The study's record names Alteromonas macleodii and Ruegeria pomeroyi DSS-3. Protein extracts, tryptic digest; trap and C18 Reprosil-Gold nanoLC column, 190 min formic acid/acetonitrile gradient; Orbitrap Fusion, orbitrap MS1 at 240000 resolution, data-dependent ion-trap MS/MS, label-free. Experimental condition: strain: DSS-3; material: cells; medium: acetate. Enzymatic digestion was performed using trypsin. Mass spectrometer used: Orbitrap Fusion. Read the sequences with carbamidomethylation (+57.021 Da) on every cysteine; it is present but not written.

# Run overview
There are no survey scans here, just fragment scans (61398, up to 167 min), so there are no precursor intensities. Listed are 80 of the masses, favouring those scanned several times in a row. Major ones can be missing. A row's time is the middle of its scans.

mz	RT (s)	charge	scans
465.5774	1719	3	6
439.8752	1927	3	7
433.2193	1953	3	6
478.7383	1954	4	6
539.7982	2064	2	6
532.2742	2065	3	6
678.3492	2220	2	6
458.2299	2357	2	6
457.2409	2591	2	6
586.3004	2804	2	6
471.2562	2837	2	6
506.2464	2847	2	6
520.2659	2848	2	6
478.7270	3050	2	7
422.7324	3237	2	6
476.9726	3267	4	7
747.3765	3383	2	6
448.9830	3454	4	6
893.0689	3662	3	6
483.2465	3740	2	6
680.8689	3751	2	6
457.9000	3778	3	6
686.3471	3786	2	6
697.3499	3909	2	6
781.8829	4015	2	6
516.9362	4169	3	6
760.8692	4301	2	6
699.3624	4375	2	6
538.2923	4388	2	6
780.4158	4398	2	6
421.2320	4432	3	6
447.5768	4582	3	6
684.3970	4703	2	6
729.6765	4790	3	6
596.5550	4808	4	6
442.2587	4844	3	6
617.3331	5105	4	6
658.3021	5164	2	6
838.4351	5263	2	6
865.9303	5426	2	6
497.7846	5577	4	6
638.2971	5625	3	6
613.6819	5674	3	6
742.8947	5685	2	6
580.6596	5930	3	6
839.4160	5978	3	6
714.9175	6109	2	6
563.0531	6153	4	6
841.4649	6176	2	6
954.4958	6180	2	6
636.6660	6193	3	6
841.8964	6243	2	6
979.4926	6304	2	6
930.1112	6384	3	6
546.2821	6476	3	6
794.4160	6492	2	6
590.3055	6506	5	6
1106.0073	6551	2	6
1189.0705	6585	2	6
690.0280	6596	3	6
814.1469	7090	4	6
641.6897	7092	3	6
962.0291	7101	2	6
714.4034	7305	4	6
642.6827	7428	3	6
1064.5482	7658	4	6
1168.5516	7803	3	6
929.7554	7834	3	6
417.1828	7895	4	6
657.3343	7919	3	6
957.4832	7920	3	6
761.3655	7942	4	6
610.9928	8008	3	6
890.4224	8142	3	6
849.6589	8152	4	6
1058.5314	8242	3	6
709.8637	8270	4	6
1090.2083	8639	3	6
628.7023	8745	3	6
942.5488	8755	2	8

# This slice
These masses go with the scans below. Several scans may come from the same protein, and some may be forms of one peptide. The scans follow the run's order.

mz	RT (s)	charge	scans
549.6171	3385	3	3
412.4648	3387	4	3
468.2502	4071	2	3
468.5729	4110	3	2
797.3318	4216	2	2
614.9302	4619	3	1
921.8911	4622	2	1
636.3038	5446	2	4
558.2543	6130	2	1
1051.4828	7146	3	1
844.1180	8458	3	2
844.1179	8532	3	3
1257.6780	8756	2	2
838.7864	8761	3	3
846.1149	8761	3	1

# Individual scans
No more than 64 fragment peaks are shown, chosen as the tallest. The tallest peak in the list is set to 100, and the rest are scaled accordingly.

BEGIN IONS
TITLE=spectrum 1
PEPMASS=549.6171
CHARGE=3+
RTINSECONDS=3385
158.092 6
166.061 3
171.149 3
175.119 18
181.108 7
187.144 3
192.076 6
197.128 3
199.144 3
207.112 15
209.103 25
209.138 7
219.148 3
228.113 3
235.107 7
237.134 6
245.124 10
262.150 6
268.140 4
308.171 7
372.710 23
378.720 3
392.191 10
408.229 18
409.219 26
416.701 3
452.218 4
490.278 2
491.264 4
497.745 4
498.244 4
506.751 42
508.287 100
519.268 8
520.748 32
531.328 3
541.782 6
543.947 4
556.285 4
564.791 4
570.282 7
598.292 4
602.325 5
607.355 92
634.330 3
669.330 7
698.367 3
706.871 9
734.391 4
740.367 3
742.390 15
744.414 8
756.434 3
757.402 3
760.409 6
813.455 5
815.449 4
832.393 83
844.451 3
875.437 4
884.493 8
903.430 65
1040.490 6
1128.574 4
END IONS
Best candidate: YAQRPTDAHVVFSR, probability 99%
From: Ribosome hibernation promoting factor (hpf, Q5LWN3)
Fragment matches: {"y1": 175.119, "y2": 262.150, "y3": 409.219, "y4": 508.287, "y5": 607.355, "y6": 744.414, "y6²⁺": 372.710, "y7": 815.449, "y7²⁺": 408.229, "y10": 1128.574, "y10²⁺": 564.791, "y12²⁺": 706.871, "y13²⁺": 742.390, "b2": 235.107, "b4": 519.268, "b7": 832.393, "b7²⁺": 416.701, "b8": 903.430, "b8²⁺": 452.218, "b9": 1040.490, "b9²⁺": 520.748, "b10²⁺": 570.282, "y1-NH3": 158.092, "y2-NH3": 245.124, "y3-NH3": 392.191, "y4-H2O": 490.278, "y4-NH3": 491.264, "y11-NH3²⁺": 634.330, "a2": 207.112, "a8": 875.437, "precursor-NH3³⁺": 543.947, "int(VV-CO)": 171.149, "int(AH-CO)": 181.108, "int(VV)": 199.144, "int(AH)": 209.103, "int(HV-CO)": 209.138, "int(HV)": 237.134, "int(AHV)": 308.171}
Probable co-eluting peptide: ITAGPQTLAAR [z=2] - y5 531.328, y7 756.434, y8 813.455, y9 884.493

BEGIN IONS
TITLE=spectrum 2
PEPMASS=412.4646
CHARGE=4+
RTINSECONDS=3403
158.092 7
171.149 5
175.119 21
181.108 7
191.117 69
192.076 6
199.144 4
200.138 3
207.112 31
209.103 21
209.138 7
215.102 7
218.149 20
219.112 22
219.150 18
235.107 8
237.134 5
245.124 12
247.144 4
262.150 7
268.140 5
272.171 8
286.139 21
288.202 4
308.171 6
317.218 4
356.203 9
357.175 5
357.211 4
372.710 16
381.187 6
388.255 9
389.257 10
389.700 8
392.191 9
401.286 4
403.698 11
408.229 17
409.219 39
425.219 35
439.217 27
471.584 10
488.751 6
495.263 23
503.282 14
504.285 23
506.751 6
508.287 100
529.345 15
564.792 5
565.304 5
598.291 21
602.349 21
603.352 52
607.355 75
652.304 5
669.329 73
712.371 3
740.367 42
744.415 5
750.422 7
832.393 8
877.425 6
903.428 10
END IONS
Same neutral mass as scan 1, at another charge and at about the same time. Recurring here: scan 1's y2, y3, y4, y5, y6, y6²⁺, y7²⁺ and y10²⁺.
Best candidate: YAQRPTDAHVVFSR, probability 99%
From: Ribosome hibernation promoting factor (hpf, Q5LWN3)
Fragment matches: {"y1": 175.119, "y2": 262.150, "y3": 409.219, "y4": 508.287, "y5": 607.355, "y6": 744.415, "y6²⁺": 372.710, "y7²⁺": 408.229, "y10²⁺": 564.792, "y12³⁺": 471.584, "y13³⁺": 495.263, "b2": 235.107, "b7": 832.393, "b8": 903.428, "y1-NH3": 158.092, "y2-NH3": 245.124, "y3-NH3": 392.191, "a2": 207.112, "int(AHV)": 308.171, "int(AQR)": 356.203}

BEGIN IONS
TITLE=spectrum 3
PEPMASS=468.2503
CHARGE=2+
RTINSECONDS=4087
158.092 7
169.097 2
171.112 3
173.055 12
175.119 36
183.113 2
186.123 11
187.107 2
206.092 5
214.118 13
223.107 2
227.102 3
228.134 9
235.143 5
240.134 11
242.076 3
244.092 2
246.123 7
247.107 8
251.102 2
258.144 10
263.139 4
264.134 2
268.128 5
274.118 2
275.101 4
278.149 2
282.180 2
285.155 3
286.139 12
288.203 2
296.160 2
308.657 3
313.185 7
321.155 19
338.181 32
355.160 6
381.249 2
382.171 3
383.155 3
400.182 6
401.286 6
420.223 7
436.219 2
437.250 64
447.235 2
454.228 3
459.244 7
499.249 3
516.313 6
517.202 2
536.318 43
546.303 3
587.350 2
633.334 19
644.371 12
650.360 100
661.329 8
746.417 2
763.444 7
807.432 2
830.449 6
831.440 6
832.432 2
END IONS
Best candidate: DGLNVVYR, probability 99%
From: Ribosome hibernation promoting factor (hpf, Q5LWN3)
Fragment matches: {"y1": 175.119, "y2": 338.181, "y3": 437.250, "y4": 536.318, "y5": 650.360, "y6": 763.444, "b2": 173.055, "b3": 286.139, "b4": 400.182, "b5": 499.249, "y1-NH3": 158.092, "y2-NH3": 321.155, "y3-NH3": 420.223, "y5-NH3": 633.334, "y6-NH3": 746.417, "b3-H2O": 268.128, "b4-H2O": 382.171, "b4-NH3": 383.155, "a3": 258.144, "precursor-H2O²⁺": 459.244, "int(GL)": 171.112, "int(NV-CO)": 186.123, "int(NV)": 214.118, "int(LN)": 228.134, "int(VY-CO)": 235.143, "int(VY)": 263.139, "int(GLN)": 285.155, "int(NVV)": 313.185}

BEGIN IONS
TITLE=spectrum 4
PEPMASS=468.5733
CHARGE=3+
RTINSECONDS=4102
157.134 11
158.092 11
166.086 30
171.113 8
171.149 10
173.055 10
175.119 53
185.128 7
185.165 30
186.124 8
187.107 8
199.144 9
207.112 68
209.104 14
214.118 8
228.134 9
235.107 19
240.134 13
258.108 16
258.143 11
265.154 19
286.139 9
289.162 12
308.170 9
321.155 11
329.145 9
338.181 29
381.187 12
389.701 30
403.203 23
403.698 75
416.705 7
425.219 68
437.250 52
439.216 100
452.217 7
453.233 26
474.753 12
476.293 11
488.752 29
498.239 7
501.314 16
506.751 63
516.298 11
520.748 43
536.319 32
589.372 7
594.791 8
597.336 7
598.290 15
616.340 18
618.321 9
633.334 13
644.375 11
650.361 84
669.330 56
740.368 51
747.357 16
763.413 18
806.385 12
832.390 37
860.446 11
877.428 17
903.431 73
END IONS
Relative to scan 2, this peptide measures about 243.13 Da lighter. The peaks in common include that scan's b2, b7 and b8. Moved by the same mass: that scan's y3 to 166.086 (y1 here), y4 to 265.154 (y2 here).
Best candidate: YAQRPTDAHVVF, probability 99%
From: Ribosome hibernation promoting factor (hpf, Q5LWN3)
Fragment matches: {"y1": 166.086, "y2": 265.154, "b2": 235.107, "b7": 832.390, "b8": 903.431, "b8²⁺": 452.217, "b9²⁺": 520.748, "y6-H2O": 669.330, "a2": 207.112, "int(AHV)": 308.170}

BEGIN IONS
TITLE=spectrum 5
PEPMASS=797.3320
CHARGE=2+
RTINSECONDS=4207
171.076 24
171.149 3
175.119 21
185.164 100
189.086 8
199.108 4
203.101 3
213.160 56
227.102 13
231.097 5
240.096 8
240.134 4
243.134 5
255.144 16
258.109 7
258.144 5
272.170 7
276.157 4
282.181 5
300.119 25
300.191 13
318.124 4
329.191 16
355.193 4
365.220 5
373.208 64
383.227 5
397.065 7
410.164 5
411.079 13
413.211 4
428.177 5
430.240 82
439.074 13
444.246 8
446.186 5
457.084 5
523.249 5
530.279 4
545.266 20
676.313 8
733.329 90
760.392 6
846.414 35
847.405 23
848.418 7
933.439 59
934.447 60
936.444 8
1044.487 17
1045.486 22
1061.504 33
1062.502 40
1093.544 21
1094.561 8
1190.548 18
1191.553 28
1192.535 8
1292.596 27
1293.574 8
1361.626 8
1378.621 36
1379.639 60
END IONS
Best candidate: unidentified
Seems to contain ions of: LVSTEQSLGMDTGPR [z=2] - y1 175.119, b2 213.160, y2 272.170, b3 300.191, y3 329.191, y4 430.240, b5 530.279, y5 545.266, y6 676.313, y7 733.329, y8 846.414, y10 1061.504, y11 1190.548, y13 1378.621

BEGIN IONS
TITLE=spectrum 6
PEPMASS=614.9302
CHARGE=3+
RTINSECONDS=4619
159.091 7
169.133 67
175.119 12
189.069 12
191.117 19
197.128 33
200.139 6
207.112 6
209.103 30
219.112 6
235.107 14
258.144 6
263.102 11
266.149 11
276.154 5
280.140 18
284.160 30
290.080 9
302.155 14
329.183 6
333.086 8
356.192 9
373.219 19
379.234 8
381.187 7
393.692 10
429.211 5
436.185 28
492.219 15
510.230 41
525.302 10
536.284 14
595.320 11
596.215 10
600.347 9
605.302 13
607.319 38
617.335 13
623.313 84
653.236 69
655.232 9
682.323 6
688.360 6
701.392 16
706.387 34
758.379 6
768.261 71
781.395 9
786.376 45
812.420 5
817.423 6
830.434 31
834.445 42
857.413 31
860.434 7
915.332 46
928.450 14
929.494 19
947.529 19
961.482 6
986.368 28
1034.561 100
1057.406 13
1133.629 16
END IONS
Best candidate: AHATEIYAAFDGCCEK, probability 99%
From: Ribosome hibernation promoting factor (hpf, Q5LWN3)
Fragment matches: {"y2": 276.154, "y3": 436.185, "y4": 596.215, "y5": 653.236, "y6": 768.261, "y7": 915.332, "y8": 986.368, "y9": 1057.406, "b2": 209.103, "b3": 280.140, "b4": 381.187, "b5": 510.230, "b6": 623.313, "b7": 786.376, "b7²⁺": 393.692, "b8": 857.413, "b8²⁺": 429.211, "b9": 928.450, "y2-H2O": 258.144, "b5-H2O": 492.219, "b6-H2O": 605.302, "a6": 595.320, "a7": 758.379, "int(AF-CO)": 191.117, "int(YA-CO)": 207.112, "int(AF)": 219.112, "int(YA)": 235.107, "int(FD)": 263.102, "int(CE)": 290.080, "int(DGC)": 333.086}
Probable co-eluting peptide: QRPAGDGVVTGWGTINGR [z=3] - y1 175.119, y6 617.335, b7 682.323, b8 781.395, y8 860.434, y9 961.482

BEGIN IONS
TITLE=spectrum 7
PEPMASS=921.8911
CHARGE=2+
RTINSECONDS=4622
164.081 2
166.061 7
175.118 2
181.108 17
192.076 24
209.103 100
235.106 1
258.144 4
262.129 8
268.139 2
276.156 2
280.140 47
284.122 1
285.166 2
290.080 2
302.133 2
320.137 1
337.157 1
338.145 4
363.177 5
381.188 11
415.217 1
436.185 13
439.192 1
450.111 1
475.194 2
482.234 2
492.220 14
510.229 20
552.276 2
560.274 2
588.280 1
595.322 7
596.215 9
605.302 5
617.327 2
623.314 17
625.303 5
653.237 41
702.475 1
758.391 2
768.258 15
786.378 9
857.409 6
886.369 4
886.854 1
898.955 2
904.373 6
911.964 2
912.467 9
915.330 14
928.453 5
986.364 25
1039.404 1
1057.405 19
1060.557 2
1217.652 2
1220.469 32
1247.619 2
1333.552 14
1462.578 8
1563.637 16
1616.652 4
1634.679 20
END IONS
The same neutral mass as scan 6, at another charge and at about the same time. Shared peaks include scan 6's y2, y3, y4, y5, y6, y7, y8 and y9.
Best candidate: AHATEIYAAFDGCCEK, probability 99%
From: Ribosome hibernation promoting factor (hpf, Q5LWN3)
Fragment matches: {"y2": 276.156, "y3": 436.185, "y4": 596.215, "y5": 653.237, "y6": 768.258, "y7": 915.330, "y8": 986.364, "y9": 1057.405, "y10": 1220.469, "y11": 1333.552, "y13": 1563.637, "y14": 1634.679, "y15²⁺": 886.369, "b2": 209.103, "b3": 280.140, "b4": 381.188, "b5": 510.229, "b6": 623.314, "b7": 786.378, "b8": 857.409, "b9": 928.453, "y2-H2O": 258.144, "y9-H2O": 1039.404, "b3-H2O": 262.129, "b4-H2O": 363.177, "b5-H2O": 492.220, "b6-H2O": 605.302, "a2": 181.108, "a5": 482.234, "a6": 595.322, "int(YA)": 235.106, "int(ATE-H2O)": 284.122, "int(CE)": 290.080, "int(ATE)": 302.133, "int(ATEI)": 415.217, "int(HATE)": 439.192, "int(CCE)": 450.111}

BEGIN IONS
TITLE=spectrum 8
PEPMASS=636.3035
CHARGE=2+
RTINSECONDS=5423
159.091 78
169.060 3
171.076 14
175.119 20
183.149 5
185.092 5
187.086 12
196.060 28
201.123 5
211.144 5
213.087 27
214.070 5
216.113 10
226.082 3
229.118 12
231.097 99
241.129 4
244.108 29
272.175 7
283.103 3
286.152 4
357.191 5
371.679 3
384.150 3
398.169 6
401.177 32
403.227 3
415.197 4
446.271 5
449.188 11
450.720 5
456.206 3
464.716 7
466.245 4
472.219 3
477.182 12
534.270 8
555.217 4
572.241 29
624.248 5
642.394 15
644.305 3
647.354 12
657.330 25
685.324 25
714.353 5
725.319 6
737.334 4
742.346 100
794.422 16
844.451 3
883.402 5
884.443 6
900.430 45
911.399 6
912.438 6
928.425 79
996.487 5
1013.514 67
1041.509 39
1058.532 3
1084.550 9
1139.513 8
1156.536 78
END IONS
Best candidate: REDGNIGWIDP, probability 99%
From: Ribosome hibernation promoting factor (hpf, Q5LWN3)
Fragment matches: {"y2": 231.097, "b2": 286.152, "b3": 401.177, "b5": 572.241, "b6": 685.324, "b7": 742.346, "b7²⁺": 371.679, "b8": 928.425, "b8²⁺": 464.716, "b9": 1041.509, "b10": 1156.536, "y2-H2O": 213.087, "b3-NH3": 384.150, "b5-NH3": 555.217, "b7-NH3": 725.319, "b8-NH3": 911.399, "b8-NH3²⁺": 456.206, "b10-NH3": 1139.513, "a6": 657.330, "a7": 714.353, "a8": 900.430, "a9": 1013.514, "int(ID-CO)": 201.123, "int(GW-CO)": 216.113, "int(ID)": 229.118, "int(GW)": 244.108, "int(IGW)": 357.191, "int(WID)": 415.197, "int(GWID)": 472.219, "Imm-W": 159.091}

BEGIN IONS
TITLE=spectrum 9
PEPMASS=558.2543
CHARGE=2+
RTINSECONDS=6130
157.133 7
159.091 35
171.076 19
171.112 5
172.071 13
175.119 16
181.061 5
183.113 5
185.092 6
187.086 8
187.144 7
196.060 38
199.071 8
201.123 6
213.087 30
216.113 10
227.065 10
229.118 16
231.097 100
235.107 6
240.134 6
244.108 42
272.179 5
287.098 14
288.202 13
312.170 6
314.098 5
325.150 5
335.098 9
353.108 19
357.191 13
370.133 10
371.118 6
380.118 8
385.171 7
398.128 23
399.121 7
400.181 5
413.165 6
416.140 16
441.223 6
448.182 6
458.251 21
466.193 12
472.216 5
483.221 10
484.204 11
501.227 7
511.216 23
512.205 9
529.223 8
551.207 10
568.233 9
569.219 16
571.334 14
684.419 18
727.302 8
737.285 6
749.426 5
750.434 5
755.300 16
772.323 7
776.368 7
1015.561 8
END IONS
Relative to scan 8, the neutral mass is about 156.10 Da lighter. Shared peaks include scan 8's y2. Moved by the same mass: scan 8's b5 to 416.140 (b4 here), b6 to 529.223 (b5 here), b8 to 772.323 (b7 here).
Best candidate: EDGNIGWIDP, probability 90%
From: Ribosome hibernation promoting factor (hpf, Q5LWN3)
Fragment matches: {"y2": 231.097, "b4": 416.140, "b5": 529.223, "b7": 772.323, "y2-H2O": 213.087, "b2-H2O": 227.065, "b4-H2O": 398.128, "b4-NH3": 399.121, "b5-H2O": 511.216, "b5-NH3": 512.205, "b6-H2O": 568.233, "b6-NH3": 569.219, "b7-NH3": 755.300, "a5": 501.227, "int(DGN)": 287.098, "int(IGW)": 357.191, "int(DGNI)": 400.181, "int(GWID)": 472.216, "Imm-W": 159.091}

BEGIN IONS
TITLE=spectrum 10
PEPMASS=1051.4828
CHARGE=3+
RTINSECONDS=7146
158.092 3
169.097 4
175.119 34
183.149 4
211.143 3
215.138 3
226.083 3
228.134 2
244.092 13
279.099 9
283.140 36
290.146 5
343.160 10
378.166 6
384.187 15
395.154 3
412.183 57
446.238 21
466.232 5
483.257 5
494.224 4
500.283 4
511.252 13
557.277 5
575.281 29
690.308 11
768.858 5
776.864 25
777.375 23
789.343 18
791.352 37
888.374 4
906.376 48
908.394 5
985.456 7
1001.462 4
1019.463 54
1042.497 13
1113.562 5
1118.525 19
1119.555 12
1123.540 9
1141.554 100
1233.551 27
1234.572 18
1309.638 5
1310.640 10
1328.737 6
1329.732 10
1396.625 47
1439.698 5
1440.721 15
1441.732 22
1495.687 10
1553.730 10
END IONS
Best candidate: unidentified

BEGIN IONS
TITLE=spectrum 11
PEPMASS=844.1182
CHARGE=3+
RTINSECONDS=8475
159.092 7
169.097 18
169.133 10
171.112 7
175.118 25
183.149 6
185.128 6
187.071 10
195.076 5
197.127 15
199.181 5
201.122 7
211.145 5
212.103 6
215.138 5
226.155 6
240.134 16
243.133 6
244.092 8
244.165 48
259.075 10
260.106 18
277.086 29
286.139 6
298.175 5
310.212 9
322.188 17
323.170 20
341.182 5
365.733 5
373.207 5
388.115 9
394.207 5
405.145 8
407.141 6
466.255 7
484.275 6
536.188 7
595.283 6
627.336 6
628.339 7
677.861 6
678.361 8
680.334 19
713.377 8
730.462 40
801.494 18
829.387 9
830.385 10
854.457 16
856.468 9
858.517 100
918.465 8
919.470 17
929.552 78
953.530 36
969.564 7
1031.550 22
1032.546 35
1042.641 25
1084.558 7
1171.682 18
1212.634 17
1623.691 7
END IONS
Best candidate: IPSLSVGEAVMQM(ox)ELAGAPVLVFR, probability 95%
From: Ribosome hibernation promoting factor (hpf, Q5LWN3)
Fragment matches: {"y1": 175.118, "y2": 322.188, "y6": 730.462, "y6²⁺": 365.733, "y7": 801.494, "y8": 858.517, "y9": 929.552, "y10": 1042.641, "y11": 1171.682, "b2": 211.145, "b3": 298.175, "b9": 854.457, "b10": 953.530, "b11": 1084.558, "b12": 1212.634, "a2": 183.149, "int(AP)": 169.097, "int(PV-CO)": 169.133, "int(AV)": 171.112, "int(LA)": 185.128, "int(GE)": 187.071, "int(PV)": 197.127, "int(SL)": 201.122, "int(EL-CO)": 215.138, "int(EL)": 243.133, "int(M(ox)E-H2O)": 259.075, "int(MQ)": 260.106, "int(M(ox)E)": 277.086, "int(VGE)": 286.139, "int(PVL)": 310.212, "int(QM(ox)E)": 405.145, "int(MQM(ox))": 407.141, "int(PSLSV)": 484.275}

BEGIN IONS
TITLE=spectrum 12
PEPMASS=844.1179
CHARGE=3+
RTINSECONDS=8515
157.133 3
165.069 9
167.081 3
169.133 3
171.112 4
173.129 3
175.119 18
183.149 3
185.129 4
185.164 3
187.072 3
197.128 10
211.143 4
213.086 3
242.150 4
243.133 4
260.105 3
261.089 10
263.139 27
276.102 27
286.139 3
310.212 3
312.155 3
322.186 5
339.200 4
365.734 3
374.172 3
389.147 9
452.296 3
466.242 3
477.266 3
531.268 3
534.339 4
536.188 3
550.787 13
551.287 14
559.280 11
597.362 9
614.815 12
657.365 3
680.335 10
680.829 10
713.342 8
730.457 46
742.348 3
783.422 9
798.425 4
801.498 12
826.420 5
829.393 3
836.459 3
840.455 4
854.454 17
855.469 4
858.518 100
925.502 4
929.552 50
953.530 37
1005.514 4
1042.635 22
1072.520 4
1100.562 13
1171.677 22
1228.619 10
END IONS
Same precursor as scan 11. A modification may sit on another residue here, which would move the fragments between the two sites. Recurring here: scan 11's y2, y6, y6²⁺, y7, y8, y9, y10 and y11.
Best candidate: IPSLSVGEAVM(ox)QMELAGAPVLVFR, probability 98%
From: Ribosome hibernation promoting factor (hpf, Q5LWN3)
Fragment matches: {"y1": 175.119, "y2": 322.186, "y4": 534.339, "y6": 730.457, "y6²⁺": 365.734, "y7": 801.498, "y8": 858.518, "y9": 929.552, "y10": 1042.635, "y11": 1171.677, "b2": 211.143, "b6": 597.362, "b8": 783.422, "b9": 854.454, "b10": 953.530, "b11": 1100.562, "b12": 1228.619, "a2": 183.149, "int(LA-CO)": 157.133, "int(PV-CO)": 169.133, "int(AV)": 171.112, "int(LA)": 185.129, "int(GE)": 187.072, "int(PV)": 197.128, "int(LAG)": 242.150, "int(EL)": 243.133, "int(QM)": 260.105, "int(ME)": 261.089, "int(M(ox)Q)": 276.102, "int(VGE)": 286.139, "int(PVL)": 310.212, "int(MEL)": 374.172, "int(QME)": 389.147}

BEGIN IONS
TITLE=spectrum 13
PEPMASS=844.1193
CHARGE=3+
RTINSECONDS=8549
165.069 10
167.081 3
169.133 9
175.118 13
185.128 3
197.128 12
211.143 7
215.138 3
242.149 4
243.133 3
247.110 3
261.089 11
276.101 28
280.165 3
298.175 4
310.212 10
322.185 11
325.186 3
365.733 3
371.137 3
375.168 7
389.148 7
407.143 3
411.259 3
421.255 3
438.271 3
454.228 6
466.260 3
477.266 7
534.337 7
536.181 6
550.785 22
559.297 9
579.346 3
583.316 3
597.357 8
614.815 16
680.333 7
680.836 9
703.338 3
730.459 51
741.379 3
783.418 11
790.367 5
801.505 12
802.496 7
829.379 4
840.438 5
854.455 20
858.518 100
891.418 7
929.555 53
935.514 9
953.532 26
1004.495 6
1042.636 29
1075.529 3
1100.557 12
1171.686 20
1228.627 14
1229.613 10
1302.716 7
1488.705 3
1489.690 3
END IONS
Same precursor as scan 11. A modification may sit on another residue here, which would move the fragments between the two sites. Recurring here: that scan's y2, y6, y6²⁺, y7, y8, y9, y10 and y11.
Best candidate: IPSLSVGEAVM(ox)QMELAGAPVLVFR, probability 98%
From: Ribosome hibernation promoting factor (hpf, Q5LWN3)
Fragment matches: {"y1": 175.118, "y2": 322.185, "y3": 421.255, "y4": 534.337, "y6": 730.459, "y6²⁺": 365.733, "y7": 801.505, "y8": 858.518, "y9": 929.555, "y10": 1042.636, "y11": 1171.686, "y12": 1302.716, "b2": 211.143, "b3": 298.175, "b4": 411.259, "b6": 597.357, "b8": 783.418, "b9": 854.455, "b10": 953.532, "b11": 1100.557, "b12": 1228.627, "b14": 1488.705, "b3-H2O": 280.165, "b6-H2O": 579.346, "b10-H2O": 935.514, "int(PV-CO)": 169.133, "int(LA)": 185.128, "int(PV)": 197.128, "int(EL-CO)": 215.138, "int(LAG)": 242.149, "int(EL)": 243.133, "int(VM(ox))": 247.110, "int(ME)": 261.089, "int(M(ox)Q)": 276.101, "int(PVL)": 310.212, "int(GAPV)": 325.186, "int(QME-H2O)": 371.137, "int(VM(ox)Q)": 375.168, "int(QME)": 389.148, "int(M(ox)QM)": 407.143, "int(M(ox)QME)": 536.181}

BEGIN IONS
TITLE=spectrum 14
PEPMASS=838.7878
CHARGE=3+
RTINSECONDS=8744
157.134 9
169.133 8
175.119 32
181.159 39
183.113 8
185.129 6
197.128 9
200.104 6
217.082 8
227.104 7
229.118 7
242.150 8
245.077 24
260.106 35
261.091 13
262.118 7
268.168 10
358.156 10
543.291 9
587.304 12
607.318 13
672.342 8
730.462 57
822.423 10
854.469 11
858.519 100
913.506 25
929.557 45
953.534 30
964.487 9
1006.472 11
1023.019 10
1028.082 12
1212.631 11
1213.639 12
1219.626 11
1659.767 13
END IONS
Relative to scan 12, this peptide measures about 15.99 Da lighter. The peaks in common include scan 12's b9, b10, y1, y6, y8 and y9. Moved by the same mass: that scan's b12 to 1212.631.
Best candidate: IPSLSVGEAVMQMELAGAPVLVFR, probability 90%
From: Ribosome hibernation promoting factor (hpf, Q5LWN3)
Fragment matches: {"y1": 175.119, "y6": 730.462, "y8": 858.519, "y9": 929.557, "b9": 854.469, "b10": 953.534, "b12": 1212.631, "int(LA-CO)": 157.134, "int(PV-CO)": 169.133, "int(LA)": 185.129, "int(PV)": 197.128, "int(AGA)": 200.104, "int(LAG)": 242.150, "int(MQ)": 260.106, "int(ME)": 261.091, "int(APV)": 268.168, "b12 iso1": 1213.639}

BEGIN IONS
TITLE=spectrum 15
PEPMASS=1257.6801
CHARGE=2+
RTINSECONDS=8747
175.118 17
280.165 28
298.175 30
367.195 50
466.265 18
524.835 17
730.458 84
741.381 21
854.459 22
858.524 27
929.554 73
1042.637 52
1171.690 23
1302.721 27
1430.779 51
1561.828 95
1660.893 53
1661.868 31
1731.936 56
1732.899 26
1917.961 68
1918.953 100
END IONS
The same neutral mass as scan 14, at another charge and at about the same time. Shared peaks include scan 14's b9, y1, y6, y8 and y9.
Best candidate: IPSLSVGEAVMQMELAGAPVLVFR, probability 99%
From: Ribosome hibernation promoting factor (hpf, Q5LWN3)
Fragment matches: {"y1": 175.118, "y6": 730.458, "y8": 858.524, "y9": 929.554, "y10": 1042.637, "y11": 1171.690, "y12": 1302.721, "y13": 1430.779, "y14": 1561.828, "y15": 1660.893, "y16": 1731.936, "b3": 298.175, "b9": 854.459, "b3-H2O": 280.165}

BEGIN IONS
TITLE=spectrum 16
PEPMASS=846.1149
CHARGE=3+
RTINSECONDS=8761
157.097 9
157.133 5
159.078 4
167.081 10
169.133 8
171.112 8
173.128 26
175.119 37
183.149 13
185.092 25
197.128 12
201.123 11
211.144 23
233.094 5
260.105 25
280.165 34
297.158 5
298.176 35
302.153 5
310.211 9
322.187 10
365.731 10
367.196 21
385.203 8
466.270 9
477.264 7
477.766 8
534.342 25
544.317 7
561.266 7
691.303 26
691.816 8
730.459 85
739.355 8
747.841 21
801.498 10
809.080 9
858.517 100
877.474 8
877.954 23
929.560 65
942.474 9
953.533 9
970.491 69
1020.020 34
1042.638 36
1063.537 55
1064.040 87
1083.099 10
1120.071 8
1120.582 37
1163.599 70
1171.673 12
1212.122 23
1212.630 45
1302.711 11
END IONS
Compared with scan 15, the neutral mass is about 21.98 Da heavier. Shared peaks include that scan's b3, y1, y6, y8, y9 and y10.
Best candidate: IPSLSVGEAVMQMELAGAPVLVFR, carrying a sodium ion in place of a proton (+21.982 Da) at an undetermined site, probability 90%
From: Ribosome hibernation promoting factor (hpf, Q5LWN3)
Fragment matches: {"y1": 175.119, "y2": 322.187, "y4": 534.342, "y6": 730.459, "y6²⁺": 365.731, "y7": 801.498, "y8": 858.517, "y9": 929.560, "y10": 1042.638, "y18²⁺": 970.491, "y19²⁺": 1020.020, "y20²⁺": 1063.537, "y21²⁺": 1120.071, "y22²⁺": 1163.599, "y23²⁺": 1212.122, "b2": 211.144, "b3": 298.176, "b10": 953.533, "b12": 1212.630, "b3-H2O": 280.165, "a2": 183.149, "int(VG)": 157.097, "int(PS-H2O)": 167.081, "int(PV-CO)": 169.133, "int(AV)": 171.112, "int(SL-CO)": 173.128, "int(PS)": 185.092, "int(PV)": 197.128, "int(SL)": 201.123, "int(MQ)": 260.105, "int(AVM)": 302.153, "int(PVL)": 310.211, "y20²⁺ iso1": 1064.040}

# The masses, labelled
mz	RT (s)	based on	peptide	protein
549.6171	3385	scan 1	YAQRPTDAHVVFSR	hpf
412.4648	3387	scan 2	YAQRPTDAHVVFSR	hpf
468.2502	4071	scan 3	DGLNVVYR	hpf
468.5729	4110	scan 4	YAQRPTDAHVVF	hpf
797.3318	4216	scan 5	no label	-
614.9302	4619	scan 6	AHATEIYAAFDGCCEK	hpf
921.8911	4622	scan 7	AHATEIYAAFDGCCEK	hpf
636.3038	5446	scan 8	REDGNIGWIDP	hpf
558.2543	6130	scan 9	EDGNIGWIDP	hpf
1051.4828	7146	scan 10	no label	-
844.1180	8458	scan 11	IPSLSVGEAVMQM(ox)ELAGAPVLVFR	hpf
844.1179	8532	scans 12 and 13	IPSLSVGEAVM(ox)QMELAGAPVLVFR	hpf
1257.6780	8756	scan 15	IPSLSVGEAVMQMELAGAPVLVFR	hpf
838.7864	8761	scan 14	IPSLSVGEAVMQMELAGAPVLVFR	hpf
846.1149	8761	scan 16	IPSLSVGEAVMQMELAGAPVLVFR and a sodium ion in place of a proton (+21.982 Da), position not fixed by the fragments	hpf

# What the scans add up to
- Scans 1, 2, 3, 4, 6, 7, 8, 9, 11, 12, 13, 14, 15 and 16: 7 peptides of Ribosome hibernation promoting factor (hpf, Q5LWN3). These scans cover residues 31-44, 67-82, 141-164 and 169-187 of its 187 residues.